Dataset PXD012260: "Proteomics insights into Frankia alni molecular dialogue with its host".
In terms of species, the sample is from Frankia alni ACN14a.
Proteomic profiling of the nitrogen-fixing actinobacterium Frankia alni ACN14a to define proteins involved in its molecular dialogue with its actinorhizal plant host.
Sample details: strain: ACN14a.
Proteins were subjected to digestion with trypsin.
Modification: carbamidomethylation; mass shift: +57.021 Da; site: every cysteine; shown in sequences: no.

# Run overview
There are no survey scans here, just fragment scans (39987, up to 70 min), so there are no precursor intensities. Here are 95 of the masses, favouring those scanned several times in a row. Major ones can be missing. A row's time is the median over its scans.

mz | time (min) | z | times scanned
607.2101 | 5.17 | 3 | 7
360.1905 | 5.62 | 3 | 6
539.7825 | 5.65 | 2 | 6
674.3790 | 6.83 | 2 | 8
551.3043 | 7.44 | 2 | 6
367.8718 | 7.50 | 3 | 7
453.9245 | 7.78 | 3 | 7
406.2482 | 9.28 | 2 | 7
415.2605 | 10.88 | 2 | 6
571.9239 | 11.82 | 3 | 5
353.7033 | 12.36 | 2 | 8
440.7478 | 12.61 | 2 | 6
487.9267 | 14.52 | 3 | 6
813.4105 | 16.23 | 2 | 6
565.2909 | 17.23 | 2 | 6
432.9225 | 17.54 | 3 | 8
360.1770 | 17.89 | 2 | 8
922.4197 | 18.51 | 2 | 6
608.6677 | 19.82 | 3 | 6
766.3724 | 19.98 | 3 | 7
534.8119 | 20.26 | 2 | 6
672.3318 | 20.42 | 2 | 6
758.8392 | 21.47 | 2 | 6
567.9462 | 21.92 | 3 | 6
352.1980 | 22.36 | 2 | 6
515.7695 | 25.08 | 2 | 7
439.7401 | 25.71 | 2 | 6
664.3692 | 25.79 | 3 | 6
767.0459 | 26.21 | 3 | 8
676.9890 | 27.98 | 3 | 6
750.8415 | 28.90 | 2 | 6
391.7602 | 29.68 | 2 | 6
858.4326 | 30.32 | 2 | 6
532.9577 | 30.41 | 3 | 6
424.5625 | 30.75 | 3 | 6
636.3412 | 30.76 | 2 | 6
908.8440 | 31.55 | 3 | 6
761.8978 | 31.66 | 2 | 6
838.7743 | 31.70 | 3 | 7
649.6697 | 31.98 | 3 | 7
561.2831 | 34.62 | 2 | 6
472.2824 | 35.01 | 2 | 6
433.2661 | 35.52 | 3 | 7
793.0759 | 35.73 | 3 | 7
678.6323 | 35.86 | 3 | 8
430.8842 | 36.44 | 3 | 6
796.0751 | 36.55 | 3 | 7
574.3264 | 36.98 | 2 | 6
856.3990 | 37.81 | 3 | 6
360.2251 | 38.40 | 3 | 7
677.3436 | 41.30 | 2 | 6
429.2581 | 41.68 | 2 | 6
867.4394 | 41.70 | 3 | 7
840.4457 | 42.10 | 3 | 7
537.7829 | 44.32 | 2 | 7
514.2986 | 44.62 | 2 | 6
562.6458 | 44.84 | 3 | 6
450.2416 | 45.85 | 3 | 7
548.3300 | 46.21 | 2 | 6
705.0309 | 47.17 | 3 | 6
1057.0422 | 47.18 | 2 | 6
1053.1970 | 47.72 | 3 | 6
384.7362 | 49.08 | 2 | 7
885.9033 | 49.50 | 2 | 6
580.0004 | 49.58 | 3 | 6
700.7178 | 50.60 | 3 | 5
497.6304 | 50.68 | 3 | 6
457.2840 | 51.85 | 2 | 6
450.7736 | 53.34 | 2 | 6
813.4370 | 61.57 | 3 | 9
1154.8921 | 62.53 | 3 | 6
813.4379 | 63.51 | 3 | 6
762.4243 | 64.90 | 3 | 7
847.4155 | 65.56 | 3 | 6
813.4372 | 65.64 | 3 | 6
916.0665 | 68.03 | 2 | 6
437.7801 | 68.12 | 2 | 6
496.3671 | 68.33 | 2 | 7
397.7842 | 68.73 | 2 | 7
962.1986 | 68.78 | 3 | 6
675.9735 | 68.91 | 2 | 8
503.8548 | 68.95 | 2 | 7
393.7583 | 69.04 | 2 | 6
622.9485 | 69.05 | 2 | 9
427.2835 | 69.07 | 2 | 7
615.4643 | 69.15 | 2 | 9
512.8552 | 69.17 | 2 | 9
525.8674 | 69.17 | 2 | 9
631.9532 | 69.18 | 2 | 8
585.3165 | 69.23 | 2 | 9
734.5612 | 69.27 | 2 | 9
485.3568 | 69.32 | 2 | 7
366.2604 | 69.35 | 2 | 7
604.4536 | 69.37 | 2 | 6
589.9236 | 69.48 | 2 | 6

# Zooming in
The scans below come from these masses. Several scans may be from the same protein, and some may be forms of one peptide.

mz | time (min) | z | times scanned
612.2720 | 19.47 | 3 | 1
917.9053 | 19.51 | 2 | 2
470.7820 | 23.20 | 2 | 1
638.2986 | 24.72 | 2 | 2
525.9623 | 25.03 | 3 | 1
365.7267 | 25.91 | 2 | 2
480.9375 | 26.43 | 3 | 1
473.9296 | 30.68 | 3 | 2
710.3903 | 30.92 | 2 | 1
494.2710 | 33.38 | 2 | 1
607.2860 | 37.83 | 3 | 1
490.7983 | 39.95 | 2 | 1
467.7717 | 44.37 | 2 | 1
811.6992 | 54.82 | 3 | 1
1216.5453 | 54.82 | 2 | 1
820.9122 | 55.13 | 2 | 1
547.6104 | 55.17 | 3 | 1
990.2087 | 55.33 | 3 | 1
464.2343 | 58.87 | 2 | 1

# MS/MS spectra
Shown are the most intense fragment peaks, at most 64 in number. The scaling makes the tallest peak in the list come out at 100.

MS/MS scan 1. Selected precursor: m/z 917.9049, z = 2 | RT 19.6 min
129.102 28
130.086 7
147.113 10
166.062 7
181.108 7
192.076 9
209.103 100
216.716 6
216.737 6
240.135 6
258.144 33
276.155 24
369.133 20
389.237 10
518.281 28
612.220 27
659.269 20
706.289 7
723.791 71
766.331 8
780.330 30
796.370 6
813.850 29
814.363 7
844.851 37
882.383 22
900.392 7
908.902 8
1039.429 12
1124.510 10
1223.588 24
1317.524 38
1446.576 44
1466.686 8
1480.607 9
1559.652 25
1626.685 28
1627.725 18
Matches:
1. AHCQDVGRDYDEIEK (confidence 0.99)
Peak labels:
129.102 28 "y1-H2O"
130.086 7 "y1-NH3"
147.113 10 "y1"
166.062 7 "unknown"
181.108 7 "a2"
192.076 9 "unknown"
209.103 100 "b2"
216.716 6 "unknown"
216.737 6 "unknown"
240.135 6 "unknown"
258.144 33 "y2-H2O"
276.155 24 "y2"
369.133 20 "b3"
389.237 10 "y3"
518.281 28 "y4"
612.220 27 "b5"
659.269 20 "b11++"
706.289 7 "unknown"
723.791 71 "b12++"
766.331 8 "unknown"
780.330 30 "b13++"
796.370 6 "y6"
813.850 29 "y13++"
814.363 7 "unknown"
844.851 37 "b14++"
882.383 22 "y14++"
900.392 7 "unknown"
908.902 8 "prec-H2O++"
1039.429 12 "b9"
1124.510 10 "y9"
1223.588 24 "y10"
1317.524 38 "b11"
1446.576 44 "b12"
1466.686 8 "y12"
1480.607 9 "unknown"
1559.652 25 "b13"
1626.685 28 "y13"
1627.725 18 "unknown"

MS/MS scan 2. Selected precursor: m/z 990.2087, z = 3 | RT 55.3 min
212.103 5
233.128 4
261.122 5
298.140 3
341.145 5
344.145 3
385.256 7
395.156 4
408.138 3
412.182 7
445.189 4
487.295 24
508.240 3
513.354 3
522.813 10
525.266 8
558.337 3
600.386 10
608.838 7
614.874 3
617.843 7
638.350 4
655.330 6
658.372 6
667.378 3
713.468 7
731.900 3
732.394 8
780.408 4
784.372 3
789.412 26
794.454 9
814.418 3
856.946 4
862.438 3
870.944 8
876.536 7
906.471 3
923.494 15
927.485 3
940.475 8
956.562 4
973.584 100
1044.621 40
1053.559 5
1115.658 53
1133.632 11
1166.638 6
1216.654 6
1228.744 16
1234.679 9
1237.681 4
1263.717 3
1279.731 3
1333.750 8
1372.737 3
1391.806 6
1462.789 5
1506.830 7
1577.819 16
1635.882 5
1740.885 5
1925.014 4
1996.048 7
Matches:
1. NPEALIREPLTVEDYLAAPYISKPLR (confidence 0.99)
Peak labels:
212.103 5 "b2"
233.128 4 "int(PY-CO)"
261.122 5 "int(PY)"
298.140 3 "int(PEA)"
341.145 5 "b3"
344.145 3 "int(VED)"
385.256 7 "y3"
395.156 4 "b4-NH3"
408.138 3 "int(EDY)"
412.182 7 "b4"
445.189 4 "unknown"
487.295 24 "y8++"
508.240 3 "b5-NH3"
513.354 3 "y4"
522.813 10 "y9++"
525.266 8 "b5"
558.337 3 "y10++"
600.386 10 "y5"
608.838 7 "b11-H2O++"
614.874 3 "y11++"
617.843 7 "b11++"
638.350 4 "b6"
655.330 6 "int(PLTVED)"
658.372 6 "b12-H2O++"
667.378 3 "b12++"
713.468 7 "y6"
731.900 3 "b13++"
732.394 8 "unknown"
780.408 4 "b14-H2O++"
784.372 3 "unknown"
789.412 26 "b14++"
794.454 9 "b7"
814.418 3 "unknown"
856.946 4 "unknown"
862.438 3 "b15-NH3++"
870.944 8 "b15++"
876.536 7 "y7"
906.471 3 "b8-NH3"
923.494 15 "b8"
927.485 3 "b16++"
940.475 8 "unknown"
956.562 4 "y8-NH3"
973.584 100 "y8"
1044.621 40 "y9"
1053.559 5 "unknown"
1115.658 53 "y10"
1133.632 11 "b10"
1166.638 6 "unknown"
1216.654 6 "unknown"
1228.744 16 "y11"
1234.679 9 "b11"
1237.681 4 "unknown"
1263.717 3 "unknown"
1279.731 3 "unknown"
1333.750 8 "b12"
1372.737 3 "unknown"
1391.806 6 "y12"
1462.789 5 "b13"
1506.830 7 "y13"
1577.819 16 "b14"
1635.882 5 "y14"
1740.885 5 "b15"
1925.014 4 "b17"
1996.048 7 "b18"

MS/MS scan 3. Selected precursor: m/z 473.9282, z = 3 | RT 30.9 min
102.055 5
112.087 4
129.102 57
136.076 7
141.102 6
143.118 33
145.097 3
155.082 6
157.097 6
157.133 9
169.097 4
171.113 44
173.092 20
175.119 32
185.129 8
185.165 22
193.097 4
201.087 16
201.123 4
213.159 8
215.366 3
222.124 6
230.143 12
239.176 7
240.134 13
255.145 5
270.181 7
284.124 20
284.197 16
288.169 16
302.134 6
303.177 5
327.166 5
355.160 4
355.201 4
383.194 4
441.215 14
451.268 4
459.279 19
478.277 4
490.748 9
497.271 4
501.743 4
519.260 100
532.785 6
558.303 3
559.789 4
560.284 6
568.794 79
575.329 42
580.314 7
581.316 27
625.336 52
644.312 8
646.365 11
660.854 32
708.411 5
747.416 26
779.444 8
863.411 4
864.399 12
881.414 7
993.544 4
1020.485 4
Matches:
1. VAIVGVGYSDAGRR (confidence 0.99)
Peak labels:
102.055 5 "unknown"
112.087 4 "immonium R-NH3"
129.102 57 "int(VG-CO)"
136.076 7 "immonium Y"
141.102 6 "unknown"
143.118 33 "a2"
145.097 3 "unknown"
155.082 6 "unknown"
157.097 6 "int(VG)"
157.133 9 "int(AI-CO)"
169.097 4 "unknown"
171.113 44 "b2"
173.092 20 "unknown"
175.119 32 "y1"
185.129 8 "int(AI)"
185.165 22 "int(IV-CO)"
193.097 4 "unknown"
201.087 16 "unknown"
201.123 4 "unknown"
213.159 8 "int(IV)"
215.366 3 "unknown"
222.124 6 "unknown"
230.143 12 "y4++"
239.176 7 "unknown"
240.134 13 "unknown"
255.145 5 "unknown"
270.181 7 "int(IVG)"
284.124 20 "unknown"
284.197 16 "b3"
288.169 16 "unknown"
302.134 6 "unknown"
303.177 5 "unknown"
327.166 5 "unknown"
355.160 4 "unknown"
355.201 4 "unknown"
383.194 4 "unknown"
441.215 14 "y8++"
451.268 4 "unknown"
459.279 19 "y4"
478.277 4 "unknown"
490.748 9 "y9++"
497.271 4 "unknown"
501.743 4 "unknown"
519.260 100 "y10++"
532.785 6 "unknown"
558.303 3 "unknown"
559.789 4 "y11-H2O++"
560.284 6 "y11-NH3++"
568.794 79 "y11++"
575.329 42 "unknown"
580.314 7 "unknown"
581.316 27 "unknown"
625.336 52 "y12++"
644.312 8 "y6-NH3"
646.365 11 "unknown"
660.854 32 "y13++"
708.411 5 "unknown"
747.416 26 "unknown"
779.444 8 "unknown"
863.411 4 "y8-H2O"
864.399 12 "y8-NH3"
881.414 7 "y8"
993.544 4 "unknown"
1020.485 4 "y10-NH3"

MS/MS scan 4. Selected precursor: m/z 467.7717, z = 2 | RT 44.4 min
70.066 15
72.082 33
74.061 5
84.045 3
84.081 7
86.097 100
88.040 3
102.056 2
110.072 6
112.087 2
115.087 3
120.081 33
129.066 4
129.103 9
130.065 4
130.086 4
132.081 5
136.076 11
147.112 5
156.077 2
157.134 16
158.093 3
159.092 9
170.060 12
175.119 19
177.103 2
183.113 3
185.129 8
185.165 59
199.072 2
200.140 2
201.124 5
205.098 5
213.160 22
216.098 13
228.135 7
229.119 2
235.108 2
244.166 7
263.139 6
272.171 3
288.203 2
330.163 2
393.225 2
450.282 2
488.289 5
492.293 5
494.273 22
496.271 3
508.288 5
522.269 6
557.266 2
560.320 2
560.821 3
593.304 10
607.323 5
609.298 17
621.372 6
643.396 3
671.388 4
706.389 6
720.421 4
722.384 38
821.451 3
Matches:
1. LVIDTFAR (confidence 0.99)
Peak labels:
70.066 15 "unknown"
72.082 33 "immonium V"
74.061 5 "immonium T"
84.045 3 "unknown"
84.081 7 "unknown"
86.097 100 "immonium L/I"
88.040 3 "immonium D"
102.056 2 "unknown"
110.072 6 "unknown"
112.087 2 "immonium R-NH3"
115.087 3 "unknown"
120.081 33 "immonium F"
129.066 4 "unknown"
129.103 9 "unknown"
130.065 4 "unknown"
130.086 4 "unknown"
132.081 5 "unknown"
136.076 11 "unknown"
147.112 5 "unknown"
156.077 2 "unknown"
157.134 16 "unknown"
158.093 3 "y1-NH3"
159.092 9 "unknown"
170.060 12 "unknown"
175.119 19 "y1"
177.103 2 "unknown"
183.113 3 "unknown"
185.129 8 "unknown"
185.165 59 "a2"
199.072 2 "unknown"
200.140 2 "unknown"
201.124 5 "int(ID-CO)"
205.098 5 "unknown"
213.160 22 "b2"
216.098 13 "unknown"
228.135 7 "unknown"
229.119 2 "int(ID)"
235.108 2 "unknown"
244.166 7 "unknown"
263.139 6 "unknown"
272.171 3 "unknown"
288.203 2 "unknown"
330.163 2 "int(IDT)"
393.225 2 "y3"
450.282 2 "unknown"
488.289 5 "unknown"
492.293 5 "unknown"
494.273 22 "y4"
496.271 3 "unknown"
508.288 5 "unknown"
522.269 6 "unknown"
557.266 2 "unknown"
560.320 2 "unknown"
560.821 3 "unknown"
593.304 10 "unknown"
607.323 5 "unknown"
609.298 17 "y5"
621.372 6 "unknown"
643.396 3 "unknown"
671.388 4 "unknown"
706.389 6 "unknown"
720.421 4 "unknown"
722.384 38 "y6"
821.451 3 "y7"

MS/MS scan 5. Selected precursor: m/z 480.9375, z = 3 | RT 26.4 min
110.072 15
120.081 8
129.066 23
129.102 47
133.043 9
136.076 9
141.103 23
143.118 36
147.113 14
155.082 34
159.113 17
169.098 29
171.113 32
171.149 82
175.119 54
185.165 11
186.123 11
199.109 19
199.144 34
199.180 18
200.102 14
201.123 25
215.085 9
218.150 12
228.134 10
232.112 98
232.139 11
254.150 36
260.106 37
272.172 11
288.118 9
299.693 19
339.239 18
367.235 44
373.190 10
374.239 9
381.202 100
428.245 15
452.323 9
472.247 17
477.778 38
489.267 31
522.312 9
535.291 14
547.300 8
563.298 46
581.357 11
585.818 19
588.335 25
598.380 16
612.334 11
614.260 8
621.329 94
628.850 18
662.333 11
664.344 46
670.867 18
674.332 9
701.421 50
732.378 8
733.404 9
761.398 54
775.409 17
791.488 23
Matches:
1. VVATDVAGEPGLRR picked at isotope +1 (confidence 0.99)
Peak labels:
110.072 15 "unknown"
120.081 8 "unknown"
129.066 23 "unknown"
129.102 47 "unknown"
133.043 9 "unknown"
136.076 9 "unknown"
141.103 23 "unknown"
143.118 36 "unknown"
147.113 14 "unknown"
155.082 34 "unknown"
159.113 17 "unknown"
169.098 29 "unknown"
171.113 32 "unknown"
171.149 82 "a2"
175.119 54 "y1"
185.165 11 "unknown"
186.123 11 "unknown"
199.109 19 "unknown"
199.144 34 "b2"
199.180 18 "unknown"
200.102 14 "unknown"
201.123 25 "unknown"
215.085 9 "unknown"
218.150 12 "unknown"
228.134 10 "int(VAG)"
232.112 98 "unknown"
232.139 11 "unknown"
254.150 36 "unknown"
260.106 37 "unknown"
272.172 11 "unknown"
288.118 9 "int(ATD)"
299.693 19 "y5++"
339.239 18 "unknown"
367.235 44 "unknown"
373.190 10 "unknown"
374.239 9 "unknown"
381.202 100 "unknown"
428.245 15 "y8++"
452.323 9 "unknown"
472.247 17 "unknown"
477.778 38 "y9++"
489.267 31 "unknown"
522.312 9 "unknown"
535.291 14 "y10++"
547.300 8 "unknown"
563.298 46 "unknown"
581.357 11 "y5-NH3"
585.818 19 "y11++"
588.335 25 "unknown"
598.380 16 "y5"
612.334 11 "y12-H2O++"
614.260 8 "unknown"
621.329 94 "y12++"
628.850 18 "unknown"
662.333 11 "unknown"
664.344 46 "unknown"
670.867 18 "y13++"
674.332 9 "unknown"
701.421 50 "unknown"
732.378 8 "unknown"
733.404 9 "unknown"
761.398 54 "unknown"
775.409 17 "unknown"
791.488 23 "unknown"

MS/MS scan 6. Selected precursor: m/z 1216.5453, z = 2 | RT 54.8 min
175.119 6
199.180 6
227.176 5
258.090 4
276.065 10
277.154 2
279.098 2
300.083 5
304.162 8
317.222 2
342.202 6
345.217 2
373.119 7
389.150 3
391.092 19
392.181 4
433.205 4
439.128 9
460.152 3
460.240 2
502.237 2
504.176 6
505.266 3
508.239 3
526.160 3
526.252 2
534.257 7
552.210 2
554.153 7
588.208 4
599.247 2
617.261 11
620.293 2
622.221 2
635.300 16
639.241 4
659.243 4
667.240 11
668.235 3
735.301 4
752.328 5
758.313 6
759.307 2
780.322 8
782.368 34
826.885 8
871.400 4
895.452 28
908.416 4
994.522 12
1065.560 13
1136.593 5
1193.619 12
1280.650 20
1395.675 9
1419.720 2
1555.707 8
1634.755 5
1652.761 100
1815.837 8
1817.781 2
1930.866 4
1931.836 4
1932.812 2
Matches:
1. LLDCDYPCDSGAAVIFTTEER (confidence 0.99)
Peak labels:
175.119 6 "y1"
199.180 6 "a2"
227.176 5 "b2"
258.090 4 "int(PC)"
276.065 10 "int(DC)"
277.154 2 "unknown"
279.098 2 "int(DY)"
300.083 5 "unknown"
304.162 8 "y2"
317.222 2 "unknown"
342.202 6 "b3"
345.217 2 "unknown"
373.119 7 "int(PCD)"
389.150 3 "int(LDC)"
391.092 19 "int(DCD)"
392.181 4 "unknown"
433.205 4 "y3"
439.128 9 "int(CDY)"
460.152 3 "int(PCDS)"
460.240 2 "unknown"
502.237 2 "b4"
504.176 6 "int(LDCD)"
505.266 3 "unknown"
508.239 3 "unknown"
526.160 3 "unknown"
526.252 2 "unknown"
534.257 7 "y4"
552.210 2 "unknown"
554.153 7 "int(DCDY)"
588.208 4 "int(PCDSGA)"
599.247 2 "b5-H2O"
617.261 11 "b5"
620.293 2 "unknown"
622.221 2 "unknown"
635.300 16 "y5"
639.241 4 "unknown"
659.243 4 "unknown"
667.240 11 "unknown"
668.235 3 "unknown"
735.301 4 "unknown"
752.328 5 "a6"
758.313 6 "unknown"
759.307 2 "unknown"
780.322 8 "b6"
782.368 34 "y6"
826.885 8 "y15++"
871.400 4 "unknown"
895.452 28 "y7"
908.416 4 "y16++"
994.522 12 "y8"
1065.560 13 "y9"
1136.593 5 "y10"
1193.619 12 "y11"
1280.650 20 "y12"
1395.675 9 "y13"
1419.720 2 "unknown"
1555.707 8 "y14"
1634.755 5 "y15-H2O"
1652.761 100 "y15"
1815.837 8 "y16"
1817.781 2 "unknown"
1930.866 4 "y17"
1931.836 4 "unknown"
1932.812 2 "unknown"

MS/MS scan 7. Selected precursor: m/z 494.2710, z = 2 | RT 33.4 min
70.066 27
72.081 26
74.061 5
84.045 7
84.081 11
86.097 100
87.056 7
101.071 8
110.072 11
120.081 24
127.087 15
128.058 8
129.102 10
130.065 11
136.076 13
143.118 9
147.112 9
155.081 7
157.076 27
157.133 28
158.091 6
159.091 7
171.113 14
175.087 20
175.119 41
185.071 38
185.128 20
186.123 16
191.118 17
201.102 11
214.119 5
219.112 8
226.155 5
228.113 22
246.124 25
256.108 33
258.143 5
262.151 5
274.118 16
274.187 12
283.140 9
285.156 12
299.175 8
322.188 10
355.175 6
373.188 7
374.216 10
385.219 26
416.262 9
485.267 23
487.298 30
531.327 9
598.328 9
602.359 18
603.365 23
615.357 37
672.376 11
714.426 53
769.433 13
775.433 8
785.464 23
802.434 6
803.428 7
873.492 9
Matches:
1. AFPGQLAAGR (confidence 0.99)
Peak labels:
70.066 27 "immonium P"
72.081 26 "unknown"
74.061 5 "unknown"
84.045 7 "immonium Q-NH3"
84.081 11 "unknown"
86.097 100 "immonium L/I"
87.056 7 "unknown"
101.071 8 "immonium Q"
110.072 11 "unknown"
120.081 24 "immonium F"
127.087 15 "unknown"
128.058 8 "unknown"
129.102 10 "unknown"
130.065 11 "unknown"
136.076 13 "unknown"
143.118 9 "unknown"
147.112 9 "unknown"
155.081 7 "unknown"
157.076 27 "unknown"
157.133 28 "unknown"
158.091 6 "y1-NH3"
159.091 7 "unknown"
171.113 14 "unknown"
175.087 20 "unknown"
175.119 41 "y1"
185.071 38 "unknown"
185.128 20 "unknown"
186.123 16 "unknown"
191.118 17 "a2"
201.102 11 "b2-H2O"
214.119 5 "unknown"
219.112 8 "b2"
226.155 5 "unknown"
228.113 22 "unknown"
246.124 25 "unknown"
256.108 33 "unknown"
258.143 5 "unknown"
262.151 5 "unknown"
274.118 16 "unknown"
274.187 12 "unknown"
283.140 9 "int(PGQ)"
285.156 12 "unknown"
299.175 8 "unknown"
322.188 10 "unknown"
355.175 6 "b4-H2O"
373.188 7 "b4"
374.216 10 "y4"
385.219 26 "y8++"
416.262 9 "unknown"
485.267 23 "prec-H2O++"
487.298 30 "y5"
531.327 9 "unknown"
598.328 9 "y6-NH3"
602.359 18 "unknown"
603.365 23 "unknown"
615.357 37 "y6"
672.376 11 "y7"
714.426 53 "unknown"
769.433 13 "y8"
775.433 8 "unknown"
785.464 23 "unknown"
802.434 6 "unknown"
803.428 7 "unknown"
873.492 9 "unknown"

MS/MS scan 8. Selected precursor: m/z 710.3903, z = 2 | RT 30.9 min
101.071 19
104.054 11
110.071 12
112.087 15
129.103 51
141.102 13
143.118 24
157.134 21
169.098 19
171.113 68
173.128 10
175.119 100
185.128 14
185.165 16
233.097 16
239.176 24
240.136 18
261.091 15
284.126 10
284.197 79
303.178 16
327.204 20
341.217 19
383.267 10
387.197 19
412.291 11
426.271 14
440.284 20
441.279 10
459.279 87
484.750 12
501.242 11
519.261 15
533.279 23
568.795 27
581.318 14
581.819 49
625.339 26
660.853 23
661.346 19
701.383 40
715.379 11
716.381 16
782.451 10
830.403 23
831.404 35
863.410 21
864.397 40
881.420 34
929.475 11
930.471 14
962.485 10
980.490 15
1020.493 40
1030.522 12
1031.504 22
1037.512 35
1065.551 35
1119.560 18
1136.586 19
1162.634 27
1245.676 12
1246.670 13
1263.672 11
Same neutral mass as scan 3, at another charge and at about the same time. Shared peaks include scan 3's b3, y1, y4, y8, y10++, y11++, y12++ and y13++.
Matches:
1. VAIVGVGYSDAGRR (confidence 0.99)
Peak labels:
101.071 19 "unknown"
104.054 11 "unknown"
110.071 12 "unknown"
112.087 15 "immonium R-NH3"
129.103 51 "unknown"
141.102 13 "unknown"
143.118 24 "a2"
157.134 21 "int(AI-CO)"
169.098 19 "unknown"
171.113 68 "b2"
173.128 10 "unknown"
175.119 100 "y1"
185.128 14 "int(AI)"
185.165 16 "unknown"
233.097 16 "unknown"
239.176 24 "unknown"
240.136 18 "unknown"
261.091 15 "unknown"
284.126 10 "unknown"
284.197 79 "b3"
303.178 16 "unknown"
327.204 20 "unknown"
341.217 19 "int(AIVG)"
383.267 10 "b4"
387.197 19 "unknown"
412.291 11 "a5"
426.271 14 "unknown"
440.284 20 "b5"
441.279 10 "unknown"
459.279 87 "y4"
484.750 12 "unknown"
501.242 11 "unknown"
519.261 15 "y10++"
533.279 23 "unknown"
568.795 27 "y11++"
581.318 14 "unknown"
581.819 49 "unknown"
625.339 26 "y12++"
660.853 23 "y13++"
661.346 19 "y6"
701.383 40 "prec-H2O++"
715.379 11 "unknown"
716.381 16 "unknown"
782.451 10 "unknown"
830.403 23 "unknown"
831.404 35 "unknown"
863.410 21 "y8-H2O"
864.397 40 "y8-NH3"
881.420 34 "y8"
929.475 11 "unknown"
930.471 14 "unknown"
962.485 10 "y9-H2O"
980.490 15 "y9"
1020.493 40 "y10-NH3"
1030.522 12 "unknown"
1031.504 22 "unknown"
1037.512 35 "y10"
1065.551 35 "unknown"
1119.560 18 "y11-NH3"
1136.586 19 "y11"
1162.634 27 "unknown"
1245.676 12 "b13"
1246.670 13 "b13 M+1"
1263.672 11 "unknown"
Looks chimeric with: MEQTVDTLNPDR, charge 2, m/z 709.83; its peaks: b2 261.09, y3 387.20, y4 501.24, y6 715.38, y7 830.40, y8 929.48, y9 1030.52

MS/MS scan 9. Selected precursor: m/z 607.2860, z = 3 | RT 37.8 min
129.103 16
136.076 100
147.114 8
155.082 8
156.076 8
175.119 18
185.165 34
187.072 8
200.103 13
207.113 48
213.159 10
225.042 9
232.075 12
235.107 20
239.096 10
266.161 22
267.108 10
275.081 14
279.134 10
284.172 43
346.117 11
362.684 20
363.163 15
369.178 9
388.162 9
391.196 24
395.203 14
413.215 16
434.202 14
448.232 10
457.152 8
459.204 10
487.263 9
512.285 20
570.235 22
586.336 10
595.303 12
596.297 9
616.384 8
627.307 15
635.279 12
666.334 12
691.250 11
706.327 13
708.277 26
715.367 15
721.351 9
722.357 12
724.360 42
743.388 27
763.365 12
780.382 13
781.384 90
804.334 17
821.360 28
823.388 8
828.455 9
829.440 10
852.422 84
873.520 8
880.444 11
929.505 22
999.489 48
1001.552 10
Matches:
1. YAQACNLFAGPDVEHK (confidence 0.99)
Peak labels:
129.103 16 "y1-H2O"
136.076 100 "immonium Y"
147.114 8 "y1"
155.082 8 "int(GP)"
156.076 8 "unknown"
175.119 18 "unknown"
185.165 34 "unknown"
187.072 8 "unknown"
200.103 13 "int(AQ)"
207.113 48 "y3++"
213.159 10 "unknown"
225.042 9 "unknown"
232.075 12 "int(AC)"
235.107 20 "b2"
239.096 10 "unknown"
266.161 22 "y2-H2O"
267.108 10 "int(EH)"
275.081 14 "int(CN)"
279.134 10 "unknown"
284.172 43 "y2"
346.117 11 "int(ACN)"
362.684 20 "y6++"
363.163 15 "b3"
369.178 9 "int(GPDV)"
388.162 9 "int(CNL)"
391.196 24 "y7++"
395.203 14 "y3-H2O"
413.215 16 "y3"
434.202 14 "b4"
448.232 10 "unknown"
457.152 8 "unknown"
459.204 10 "int(ACNL)"
487.263 9 "unknown"
512.285 20 "y4"
570.235 22 "unknown"
586.336 10 "unknown"
595.303 12 "unknown"
596.297 9 "unknown"
616.384 8 "unknown"
627.307 15 "y5"
635.279 12 "unknown"
666.334 12 "unknown"
691.250 11 "b6-NH3"
706.327 13 "unknown"
708.277 26 "b6"
715.367 15 "unknown"
721.351 9 "unknown"
722.357 12 "unknown"
724.360 42 "y6"
743.388 27 "unknown"
763.365 12 "y7-H2O"
780.382 13 "unknown"
781.384 90 "y7"
804.334 17 "b7-NH3"
821.360 28 "b7"
823.388 8 "unknown"
828.455 9 "unknown"
829.440 10 "unknown"
852.422 84 "y8"
873.520 8 "unknown"
880.444 11 "unknown"
929.505 22 "unknown"
999.489 48 "y9"
1001.552 10 "unknown"

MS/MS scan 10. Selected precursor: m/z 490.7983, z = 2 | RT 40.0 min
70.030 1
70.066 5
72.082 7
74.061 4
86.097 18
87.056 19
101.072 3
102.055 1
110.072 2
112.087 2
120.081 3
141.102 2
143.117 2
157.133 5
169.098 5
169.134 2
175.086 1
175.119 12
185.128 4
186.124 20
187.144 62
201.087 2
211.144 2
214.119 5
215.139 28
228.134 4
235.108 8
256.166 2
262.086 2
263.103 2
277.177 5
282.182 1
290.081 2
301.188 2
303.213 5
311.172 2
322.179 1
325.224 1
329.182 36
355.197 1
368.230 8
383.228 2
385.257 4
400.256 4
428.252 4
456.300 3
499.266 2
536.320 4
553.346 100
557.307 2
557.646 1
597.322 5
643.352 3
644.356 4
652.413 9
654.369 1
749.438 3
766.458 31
Matches:
1. TLNVPAPLR (confidence 0.99)
Peak labels:
70.030 1 "unknown"
70.066 5 "immonium P"
72.082 7 "immonium V"
74.061 4 "a1"
86.097 18 "immonium L/I"
87.056 19 "immonium N"
101.072 3 "unknown"
102.055 1 "unknown"
110.072 2 "unknown"
112.087 2 "immonium R-NH3"
120.081 3 "unknown"
141.102 2 "int(PA-CO)"
143.117 2 "unknown"
157.133 5 "unknown"
169.098 5 "int(PA)"
169.134 2 "unknown"
175.086 1 "unknown"
175.119 12 "y1"
185.128 4 "unknown"
186.124 20 "int(NV-CO)"
187.144 62 "a2"
201.087 2 "unknown"
211.144 2 "int(PL)"
214.119 5 "int(NV)"
215.139 28 "b2"
228.134 4 "int(LN)"
235.108 8 "unknown"
256.166 2 "unknown"
262.086 2 "unknown"
263.103 2 "unknown"
277.177 5 "y5++"
282.182 1 "int(APL)"
290.081 2 "unknown"
301.188 2 "a3"
303.213 5 "unknown"
311.172 2 "b3-H2O"
322.179 1 "unknown"
325.224 1 "unknown"
329.182 36 "b3"
355.197 1 "unknown"
368.230 8 "y3-NH3"
383.228 2 "unknown"
385.257 4 "y3"
400.256 4 "a4"
428.252 4 "b4"
456.300 3 "unknown"
499.266 2 "unknown"
536.320 4 "y5-NH3"
553.346 100 "y5"
557.307 2 "unknown"
557.646 1 "unknown"
597.322 5 "unknown"
643.352 3 "unknown"
644.356 4 "unknown"
652.413 9 "y6"
654.369 1 "unknown"
749.438 3 "y7-NH3"
766.458 31 "y7"

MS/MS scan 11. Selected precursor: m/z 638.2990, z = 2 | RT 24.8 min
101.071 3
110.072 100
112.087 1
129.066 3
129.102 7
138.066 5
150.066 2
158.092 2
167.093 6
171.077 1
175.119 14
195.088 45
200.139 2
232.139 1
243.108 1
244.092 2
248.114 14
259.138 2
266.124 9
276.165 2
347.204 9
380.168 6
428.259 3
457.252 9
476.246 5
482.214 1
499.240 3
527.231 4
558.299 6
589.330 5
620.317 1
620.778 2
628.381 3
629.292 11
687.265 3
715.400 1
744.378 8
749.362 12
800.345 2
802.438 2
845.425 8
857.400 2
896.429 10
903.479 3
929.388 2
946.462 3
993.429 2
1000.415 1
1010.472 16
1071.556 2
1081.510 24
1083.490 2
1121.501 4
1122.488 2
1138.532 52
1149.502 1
Matches:
1. HGANFCIEATR (confidence 0.99)
Peak labels:
101.071 3 "unknown"
110.072 100 "immonium H"
112.087 1 "immonium R-NH3"
129.066 3 "unknown"
129.102 7 "unknown"
138.066 5 "unknown"
150.066 2 "unknown"
158.092 2 "y1-NH3"
167.093 6 "a2"
171.077 1 "unknown"
175.119 14 "y1"
195.088 45 "b2"
200.139 2 "unknown"
232.139 1 "unknown"
243.108 1 "int(GAN)"
244.092 2 "unknown"
248.114 14 "b3-H2O"
259.138 2 "y2-NH3"
266.124 9 "b3"
276.165 2 "y2"
347.204 9 "y3"
380.168 6 "b4"
428.259 3 "unknown"
457.252 9 "unknown"
476.246 5 "y4"
482.214 1 "unknown"
499.240 3 "a5"
527.231 4 "b5"
558.299 6 "unknown"
589.330 5 "y5"
620.317 1 "unknown"
620.778 2 "unknown"
628.381 3 "unknown"
629.292 11 "prec-H2O++"
687.265 3 "b6"
715.400 1 "unknown"
744.378 8 "unknown"
749.362 12 "y6"
800.345 2 "b7"
802.438 2 "unknown"
845.425 8 "unknown"
857.400 2 "unknown"
896.429 10 "y7"
903.479 3 "unknown"
929.388 2 "b8"
946.462 3 "unknown"
993.429 2 "unknown"
1000.415 1 "unknown"
1010.472 16 "y8"
1071.556 2 "unknown"
1081.510 24 "y9"
1083.490 2 "unknown"
1121.501 4 "y10-NH3"
1122.488 2 "unknown"
1138.532 52 "y10"
1149.502 1 "unknown"
Looks chimeric with: AGDSTTWTPQGR, charge 2, m/z 638.80; its peaks: b2 129.07, y2 232.14, b3 244.09, y4 457.25, y5 558.30, y6 744.38, y7 845.43

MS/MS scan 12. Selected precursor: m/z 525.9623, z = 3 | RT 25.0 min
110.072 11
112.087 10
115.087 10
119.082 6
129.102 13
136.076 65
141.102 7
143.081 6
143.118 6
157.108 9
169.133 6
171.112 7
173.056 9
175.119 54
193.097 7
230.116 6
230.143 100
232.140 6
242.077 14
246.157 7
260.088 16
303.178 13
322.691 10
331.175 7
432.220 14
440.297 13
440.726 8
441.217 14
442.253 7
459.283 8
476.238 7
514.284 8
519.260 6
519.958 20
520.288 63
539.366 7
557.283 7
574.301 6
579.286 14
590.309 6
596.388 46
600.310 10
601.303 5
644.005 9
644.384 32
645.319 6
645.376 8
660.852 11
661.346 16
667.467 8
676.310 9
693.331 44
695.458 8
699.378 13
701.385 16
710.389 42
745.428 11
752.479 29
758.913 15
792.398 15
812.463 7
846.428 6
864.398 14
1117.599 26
Against scan 8, this peptide measures about 156.10 Da heavier. The peaks in common include that scan's y1, y4, y6, y10++ and y13++. Shifted by that mass: scan 8's b3 to 440.30 (b4 here), b4 to 539.37 (b5 here), b5 to 596.39 (b6 here).
Matches:
1. RVAIVGVGYSDAGRR (confidence 0.99)
Peak labels:
110.072 11 "unknown"
112.087 10 "immonium R-NH3"
115.087 10 "unknown"
119.082 6 "unknown"
129.102 13 "unknown"
136.076 65 "immonium Y"
141.102 7 "unknown"
143.081 6 "unknown"
143.118 6 "int(VA-CO)"
157.108 9 "y1-H2O"
169.133 6 "unknown"
171.112 7 "int(VA)"
173.056 9 "unknown"
175.119 54 "y1"
193.097 7 "unknown"
230.116 6 "unknown"
230.143 100 "y4++"
232.140 6 "unknown"
242.077 14 "unknown"
246.157 7 "unknown"
260.088 16 "unknown"
303.178 13 "unknown"
322.691 10 "unknown"
331.175 7 "y6++"
432.220 14 "unknown"
440.297 13 "b4"
440.726 8 "unknown"
441.217 14 "y8++"
442.253 7 "y4-NH3"
459.283 8 "y4"
476.238 7 "unknown"
514.284 8 "unknown"
519.260 6 "y10++"
519.958 20 "prec-H2O+++"
520.288 63 "prec-NH3+++"
539.366 7 "b5"
557.283 7 "y5-NH3"
574.301 6 "y5"
579.286 14 "unknown"
590.309 6 "unknown"
596.388 46 "b6"
600.310 10 "unknown"
601.303 5 "unknown"
644.005 9 "unknown"
644.384 32 "unknown"
645.319 6 "unknown"
645.376 8 "unknown"
660.852 11 "y13++"
661.346 16 "y6"
667.467 8 "a7"
676.310 9 "unknown"
693.331 44 "unknown"
695.458 8 "b7"
699.378 13 "unknown"
701.385 16 "b14++"
710.389 42 "y14++"
745.428 11 "unknown"
752.479 29 "b8"
758.913 15 "unknown"
792.398 15 "unknown"
812.463 7 "unknown"
846.428 6 "unknown"
864.398 14 "y8-NH3"
1117.599 26 "b11"
Looks chimeric with: DGSVNFEQR, charge 2, m/z 526.24; its peaks: b2 173.06, b3 260.09, y2 303.18, y3 432.22, y4 579.29, y5 693.33, y6 792.40

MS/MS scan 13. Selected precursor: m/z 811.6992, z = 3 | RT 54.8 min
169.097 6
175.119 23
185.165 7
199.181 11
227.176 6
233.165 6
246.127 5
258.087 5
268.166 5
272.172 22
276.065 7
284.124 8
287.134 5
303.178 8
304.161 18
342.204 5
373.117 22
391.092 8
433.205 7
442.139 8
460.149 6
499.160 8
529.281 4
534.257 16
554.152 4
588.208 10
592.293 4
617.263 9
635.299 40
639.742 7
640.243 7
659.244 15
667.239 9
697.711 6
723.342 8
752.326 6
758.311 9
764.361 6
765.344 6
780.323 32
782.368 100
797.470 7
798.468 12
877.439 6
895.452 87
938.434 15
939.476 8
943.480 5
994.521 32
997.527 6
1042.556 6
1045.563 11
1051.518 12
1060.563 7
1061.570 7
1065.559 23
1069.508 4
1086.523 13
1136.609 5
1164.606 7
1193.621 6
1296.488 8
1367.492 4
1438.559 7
Matches:
1. LLDCDYPCDSGAAVIFTTEER picked at isotope +1 (confidence 0.99)
Peak labels:
169.097 6 "unknown"
175.119 23 "y1"
185.165 7 "unknown"
199.181 11 "a2"
227.176 6 "b2"
233.165 6 "unknown"
246.127 5 "unknown"
258.087 5 "unknown"
268.166 5 "unknown"
272.172 22 "unknown"
276.065 7 "int(DC)"
284.124 8 "unknown"
287.134 5 "y2-NH3"
303.178 8 "unknown"
304.161 18 "y2"
342.204 5 "b3"
373.117 22 "int(PCD)"
391.092 8 "int(DCD)"
433.205 7 "y3"
442.139 8 "unknown"
460.149 6 "int(PCDS)"
499.160 8 "unknown"
529.281 4 "unknown"
534.257 16 "y4"
554.152 4 "int(DCDY)"
588.208 10 "int(PCDSGA)"
592.293 4 "unknown"
617.263 9 "b5"
635.299 40 "y5"
639.742 7 "unknown"
640.243 7 "unknown"
659.244 15 "unknown"
667.239 9 "unknown"
697.711 6 "unknown"
723.342 8 "unknown"
752.326 6 "a6"
758.311 9 "unknown"
764.361 6 "y6-H2O"
765.344 6 "y6-NH3"
780.323 32 "b6"
782.368 100 "y6"
797.470 7 "unknown"
798.468 12 "unknown"
877.439 6 "y7-H2O"
895.452 87 "y7"
938.434 15 "unknown"
939.476 8 "unknown"
943.480 5 "unknown"
994.521 32 "y8"
997.527 6 "unknown"
1042.556 6 "unknown"
1045.563 11 "unknown"
1051.518 12 "unknown"
1060.563 7 "unknown"
1061.570 7 "unknown"
1065.559 23 "y9"
1069.508 4 "unknown"
1086.523 13 "unknown"
1136.609 5 "unknown"
1164.606 7 "unknown"
1193.621 6 "y11"
1296.488 8 "b11"
1367.492 4 "unknown"
1438.559 7 "b13"

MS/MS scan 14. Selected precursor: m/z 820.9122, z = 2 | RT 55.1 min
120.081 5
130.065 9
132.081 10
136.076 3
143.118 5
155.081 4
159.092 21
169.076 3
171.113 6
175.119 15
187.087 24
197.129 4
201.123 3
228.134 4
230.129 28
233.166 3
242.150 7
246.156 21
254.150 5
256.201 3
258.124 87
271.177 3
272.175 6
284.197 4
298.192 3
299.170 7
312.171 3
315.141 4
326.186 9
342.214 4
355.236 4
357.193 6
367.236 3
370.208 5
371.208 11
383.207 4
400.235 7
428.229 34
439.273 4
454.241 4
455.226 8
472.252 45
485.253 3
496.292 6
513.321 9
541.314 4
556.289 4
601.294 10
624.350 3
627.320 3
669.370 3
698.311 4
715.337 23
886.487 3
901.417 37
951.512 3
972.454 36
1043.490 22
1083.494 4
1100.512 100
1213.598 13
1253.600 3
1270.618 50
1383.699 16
Matches:
1. AWLGIGAAWNEPEAR (confidence 0.99)
Peak labels:
120.081 5 "unknown"
130.065 9 "unknown"
132.081 10 "unknown"
136.076 3 "unknown"
143.118 5 "int(LG-CO)"
155.081 4 "unknown"
159.092 21 "immonium W"
169.076 3 "unknown"
171.113 6 "int(LG)"
175.119 15 "y1"
187.087 24 "unknown"
197.129 4 "unknown"
201.123 3 "unknown"
228.134 4 "int(GIG)"
230.129 28 "a2"
233.166 3 "unknown"
242.150 7 "int(IGA)"
246.156 21 "y2"
254.150 5 "unknown"
256.201 3 "unknown"
258.124 87 "b2"
271.177 3 "unknown"
272.175 6 "unknown"
284.197 4 "int(LGI)"
298.192 3 "unknown"
299.170 7 "int(GIGA)"
312.171 3 "unknown"
315.141 4 "unknown"
326.186 9 "unknown"
342.214 4 "unknown"
355.236 4 "unknown"
357.193 6 "int(WLG)"
367.236 3 "unknown"
370.208 5 "unknown"
371.208 11 "b3"
383.207 4 "unknown"
400.235 7 "a4"
428.229 34 "b4"
439.273 4 "unknown"
454.241 4 "y4-H2O"
455.226 8 "y4-NH3"
472.252 45 "y4"
485.253 3 "unknown"
496.292 6 "unknown"
513.321 9 "a5"
541.314 4 "b5"
556.289 4 "unknown"
601.294 10 "y5"
624.350 3 "unknown"
627.320 3 "unknown"
669.370 3 "b7"
698.311 4 "y6-NH3"
715.337 23 "y6"
886.487 3 "unknown"
901.417 37 "y7"
951.512 3 "unknown"
972.454 36 "y8"
1043.490 22 "y9"
1083.494 4 "y10-NH3"
1100.512 100 "y10"
1213.598 13 "y11"
1253.600 3 "y12-NH3"
1270.618 50 "y12"
1383.699 16 "y13"

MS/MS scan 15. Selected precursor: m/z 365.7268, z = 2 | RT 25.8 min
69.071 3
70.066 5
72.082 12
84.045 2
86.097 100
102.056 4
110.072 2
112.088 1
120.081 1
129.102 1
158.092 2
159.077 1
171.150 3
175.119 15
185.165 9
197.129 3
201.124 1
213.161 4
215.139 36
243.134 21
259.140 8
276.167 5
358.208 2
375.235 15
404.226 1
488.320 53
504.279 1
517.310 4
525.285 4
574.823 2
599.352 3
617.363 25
Matches:
1. LLGNSVK (confidence 0.40)
Peak labels:
69.071 3 "unknown"
70.066 5 "unknown"
72.082 12 "immonium V"
84.045 2 "unknown"
86.097 100 "immonium L/I"
102.056 4 "unknown"
110.072 2 "unknown"
112.088 1 "unknown"
120.081 1 "unknown"
129.102 1 "y1-H2O"
158.092 2 "unknown"
159.077 1 "unknown"
171.150 3 "unknown"
175.119 15 "unknown"
185.165 9 "unknown"
197.129 3 "unknown"
201.124 1 "unknown"
213.161 4 "unknown"
215.139 36 "unknown"
243.134 21 "unknown"
259.140 8 "unknown"
276.167 5 "unknown"
358.208 2 "unknown"
375.235 15 "unknown"
404.226 1 "unknown"
488.320 53 "unknown"
504.279 1 "y5"
517.310 4 "unknown"
525.285 4 "unknown"
574.823 2 "unknown"
599.352 3 "y6-H2O"
617.363 25 "y6"

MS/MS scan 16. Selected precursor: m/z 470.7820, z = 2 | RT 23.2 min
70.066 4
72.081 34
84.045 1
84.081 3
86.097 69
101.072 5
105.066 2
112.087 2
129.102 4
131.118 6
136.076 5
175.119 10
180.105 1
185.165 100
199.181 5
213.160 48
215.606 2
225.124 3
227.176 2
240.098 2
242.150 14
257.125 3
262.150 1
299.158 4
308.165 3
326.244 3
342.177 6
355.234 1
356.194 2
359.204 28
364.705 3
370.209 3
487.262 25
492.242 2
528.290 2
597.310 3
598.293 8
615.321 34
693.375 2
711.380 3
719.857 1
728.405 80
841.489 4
Matches:
1. VILQQPSR (confidence 0.99)
Peak labels:
70.066 4 "immonium P"
72.081 34 "immonium V"
84.045 1 "immonium Q-NH3"
84.081 3 "unknown"
86.097 69 "immonium L/I"
101.072 5 "immonium Q"
105.066 2 "unknown"
112.087 2 "immonium R-NH3"
129.102 4 "unknown"
131.118 6 "unknown"
136.076 5 "unknown"
175.119 10 "y1"
180.105 1 "unknown"
185.165 100 "a2"
199.181 5 "int(IL-CO)"
213.160 48 "b2"
215.606 2 "unknown"
225.124 3 "unknown"
227.176 2 "int(IL)"
240.098 2 "unknown"
242.150 14 "int(LQ)"
257.125 3 "int(QQ)"
262.150 1 "y2"
299.158 4 "y5-H2O++"
308.165 3 "y5++"
326.244 3 "b3"
342.177 6 "y3-NH3"
355.234 1 "int(ILQ)"
356.194 2 "y6-NH3++"
359.204 28 "y3"
364.705 3 "y6++"
370.209 3 "int(LQQ)"
487.262 25 "y4"
492.242 2 "unknown"
528.290 2 "unknown"
597.310 3 "y5-H2O"
598.293 8 "y5-NH3"
615.321 34 "y5"
693.375 2 "unknown"
711.380 3 "y6-NH3"
719.857 1 "unknown"
728.405 80 "y6"
841.489 4 "y7"

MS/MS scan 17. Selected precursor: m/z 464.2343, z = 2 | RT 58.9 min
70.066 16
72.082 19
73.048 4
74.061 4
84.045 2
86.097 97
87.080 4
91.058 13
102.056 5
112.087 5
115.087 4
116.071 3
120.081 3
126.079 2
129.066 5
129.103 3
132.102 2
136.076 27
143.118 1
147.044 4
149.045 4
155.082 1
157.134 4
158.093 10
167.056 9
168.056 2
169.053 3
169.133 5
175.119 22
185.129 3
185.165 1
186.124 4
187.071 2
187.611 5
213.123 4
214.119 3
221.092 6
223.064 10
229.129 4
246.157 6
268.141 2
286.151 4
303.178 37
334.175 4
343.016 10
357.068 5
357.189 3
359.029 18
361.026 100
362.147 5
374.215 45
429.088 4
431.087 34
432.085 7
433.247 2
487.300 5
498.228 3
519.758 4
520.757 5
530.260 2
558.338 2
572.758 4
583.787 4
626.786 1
Matches: unknown

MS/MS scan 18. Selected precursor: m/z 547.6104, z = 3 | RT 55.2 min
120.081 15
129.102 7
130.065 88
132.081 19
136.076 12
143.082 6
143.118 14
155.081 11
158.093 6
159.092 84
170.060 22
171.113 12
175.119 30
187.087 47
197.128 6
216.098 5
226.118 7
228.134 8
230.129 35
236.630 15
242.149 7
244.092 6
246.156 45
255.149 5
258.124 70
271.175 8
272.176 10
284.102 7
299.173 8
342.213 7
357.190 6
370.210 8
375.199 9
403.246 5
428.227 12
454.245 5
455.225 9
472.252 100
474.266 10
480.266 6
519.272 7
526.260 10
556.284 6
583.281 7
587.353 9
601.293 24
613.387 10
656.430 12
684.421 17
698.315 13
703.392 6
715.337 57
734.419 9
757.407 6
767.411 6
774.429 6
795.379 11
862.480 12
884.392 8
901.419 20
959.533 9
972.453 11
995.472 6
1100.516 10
The same neutral mass as scan 14, at another charge and at about the same time. The peaks in common include scan 14's y1, y2, y4, y5, y6, y7, y8 and y10.
Matches:
1. AWLGIGAAWNEPEAR (confidence 0.99)
Peak labels:
120.081 15 "unknown"
129.102 7 "unknown"
130.065 88 "unknown"
132.081 19 "unknown"
136.076 12 "unknown"
143.082 6 "int(AA)"
143.118 14 "int(LG-CO)"
155.081 11 "unknown"
158.093 6 "y1-NH3"
159.092 84 "immonium W"
170.060 22 "unknown"
171.113 12 "int(LG)"
175.119 30 "y1"
187.087 47 "unknown"
197.128 6 "unknown"
216.098 5 "int(NE-CO)"
226.118 7 "unknown"
228.134 8 "int(GIG)"
230.129 35 "a2"
236.630 15 "y4++"
242.149 7 "int(IGA)"
244.092 6 "int(NE)"
246.156 45 "y2"
255.149 5 "unknown"
258.124 70 "b2"
271.175 8 "unknown"
272.176 10 "unknown"
284.102 7 "unknown"
299.173 8 "int(GIGA)"
342.213 7 "unknown"
357.190 6 "y3-H2O"
370.210 8 "unknown"
375.199 9 "y3"
403.246 5 "unknown"
428.227 12 "b4"
454.245 5 "y4-H2O"
455.225 9 "y4-NH3"
472.252 100 "y4"
474.266 10 "unknown"
480.266 6 "unknown"
519.272 7 "unknown"
526.260 10 "unknown"
556.284 6 "unknown"
583.281 7 "y5-H2O"
587.353 9 "unknown"
601.293 24 "y5"
613.387 10 "unknown"
656.430 12 "unknown"
684.421 17 "unknown"
698.315 13 "y6-NH3"
703.392 6 "unknown"
715.337 57 "y6"
734.419 9 "unknown"
757.407 6 "unknown"
767.411 6 "unknown"
774.429 6 "unknown"
795.379 11 "unknown"
862.480 12 "unknown"
884.392 8 "y7-NH3"
901.419 20 "y7"
959.533 9 "unknown"
972.453 11 "y8"
995.472 6 "unknown"
1100.516 10 "y10"

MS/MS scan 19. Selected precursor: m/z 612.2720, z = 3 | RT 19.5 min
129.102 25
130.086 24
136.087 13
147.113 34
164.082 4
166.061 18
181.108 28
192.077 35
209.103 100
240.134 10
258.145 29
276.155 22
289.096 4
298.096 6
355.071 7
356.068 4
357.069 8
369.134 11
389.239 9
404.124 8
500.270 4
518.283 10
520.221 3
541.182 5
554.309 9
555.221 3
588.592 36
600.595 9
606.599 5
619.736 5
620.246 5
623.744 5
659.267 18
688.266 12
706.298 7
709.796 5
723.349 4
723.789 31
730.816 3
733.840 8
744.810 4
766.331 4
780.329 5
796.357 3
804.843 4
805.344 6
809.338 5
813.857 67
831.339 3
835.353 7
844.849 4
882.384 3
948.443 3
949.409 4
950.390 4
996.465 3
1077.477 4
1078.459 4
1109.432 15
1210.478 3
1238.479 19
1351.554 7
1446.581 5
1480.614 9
The same neutral mass as scan 1, in a different charge state and at about the same time. Shared peaks include scan 1's b13++, b14++, y1, y2, y3, y4, y13++ and y14++.
Matches:
1. AHCQDVGRDYDEIEK (confidence 0.99)
Peak labels:
129.102 25 "y1-H2O"
130.086 24 "y1-NH3"
136.087 13 "unknown"
147.113 34 "y1"
164.082 4 "unknown"
166.061 18 "unknown"
181.108 28 "a2"
192.077 35 "unknown"
209.103 100 "b2"
240.134 10 "unknown"
258.145 29 "y2-H2O"
276.155 22 "y2"
289.096 4 "int(CQ)"
298.096 6 "b5-NH3++"
355.071 7 "unknown"
356.068 4 "unknown"
357.069 8 "unknown"
369.134 11 "b3"
389.239 9 "y3"
404.124 8 "int(CQD)"
500.270 4 "y4-H2O"
518.283 10 "y4"
520.221 3 "b9++"
541.182 5 "int(HCQD)"
554.309 9 "unknown"
555.221 3 "unknown"
588.592 36 "y14+++"
600.595 9 "unknown"
606.599 5 "prec-NH3+++"
619.736 5 "unknown"
620.246 5 "unknown"
623.744 5 "unknown"
659.267 18 "b11++"
688.266 12 "unknown"
706.298 7 "unknown"
709.796 5 "unknown"
723.349 4 "unknown"
723.789 31 "b12++"
730.816 3 "unknown"
733.840 8 "y12++"
744.810 4 "unknown"
766.331 4 "unknown"
780.329 5 "b13++"
796.357 3 "unknown"
804.843 4 "unknown"
805.344 6 "y13-NH3++"
809.338 5 "unknown"
813.857 67 "y13++"
831.339 3 "unknown"
835.353 7 "unknown"
844.849 4 "b14++"
882.384 3 "y14++"
948.443 3 "unknown"
949.409 4 "unknown"
950.390 4 "unknown"
996.465 3 "unknown"
1077.477 4 "unknown"
1078.459 4 "unknown"
1109.432 15 "unknown"
1210.478 3 "unknown"
1238.479 19 "unknown"
1351.554 7 "unknown"
1446.581 5 "b12"
1480.614 9 "unknown"

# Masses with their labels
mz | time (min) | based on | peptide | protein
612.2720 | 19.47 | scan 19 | AHCQDVGRDYDEIEK | Monooxygenase (Q0RK79)
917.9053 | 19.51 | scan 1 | AHCQDVGRDYDEIEK | Monooxygenase (Q0RK79)
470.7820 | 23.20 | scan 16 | VILQQPSR | Lipid transfer protein (Q0RTL4)
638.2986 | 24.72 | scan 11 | HGANFCIEATR | Lipid transfer protein (Q0RTL4)
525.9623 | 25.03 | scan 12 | RVAIVGVGYSDAGRR | Lipid transfer protein (Q0RTL4)
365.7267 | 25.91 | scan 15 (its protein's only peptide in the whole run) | LLGNSVK (only a guess) | Mycobacteriophage GP2 protein (Q0RM65), if the peptide is right (rests on one peptide)
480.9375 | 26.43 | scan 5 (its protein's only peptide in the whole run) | VVATDVAGEPGLRR picked at isotope +1 | Modular polyketide synthase (Q0RQH0) (rests on one peptide)
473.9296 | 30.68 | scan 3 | VAIVGVGYSDAGRR | Lipid transfer protein (Q0RTL4)
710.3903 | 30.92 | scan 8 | VAIVGVGYSDAGRR | Lipid transfer protein (Q0RTL4)
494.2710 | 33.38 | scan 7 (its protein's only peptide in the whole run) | AFPGQLAAGR | FAD:protein FMN transferase (Q0RT75) (rests on one peptide)
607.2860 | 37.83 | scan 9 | YAQACNLFAGPDVEHK | Monooxygenase (Q0RK79)
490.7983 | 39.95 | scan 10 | TLNVPAPLR | Monooxygenase (Q0RK79)
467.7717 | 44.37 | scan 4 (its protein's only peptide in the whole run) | LVIDTFAR | Two-component system response regulator (Q0RSW5) (rests on one peptide)
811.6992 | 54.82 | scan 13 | LLDCDYPCDSGAAVIFTTEER picked at isotope +1 | Lipid transfer protein (Q0RTL4)
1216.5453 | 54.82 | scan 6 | LLDCDYPCDSGAAVIFTTEER | Lipid transfer protein (Q0RTL4)
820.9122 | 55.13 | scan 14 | AWLGIGAAWNEPEAR | Monooxygenase (Q0RK79)
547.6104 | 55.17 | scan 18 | AWLGIGAAWNEPEAR | Monooxygenase (Q0RK79)
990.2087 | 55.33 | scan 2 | NPEALIREPLTVEDYLAAPYISKPLR | Lipid transfer protein (Q0RTL4)
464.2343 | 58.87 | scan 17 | not assigned | -

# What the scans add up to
- Scans 1, 9, 10, 14, 18 and 19: 4 peptides of Monooxygenase (FRAAL3435, Q0RK79). These scans cover residues 106-120, 164-172, 195-210 and 216-230 of its 290 residues.
- Scans 2, 3, 6, 8, 11, 12, 13 and 16: 6 peptides of Lipid transfer protein (FRAAL0409, Q0RTL4). These scans cover residues 5-19, 104-111, 172-218 and 329-339 of its 375 residues.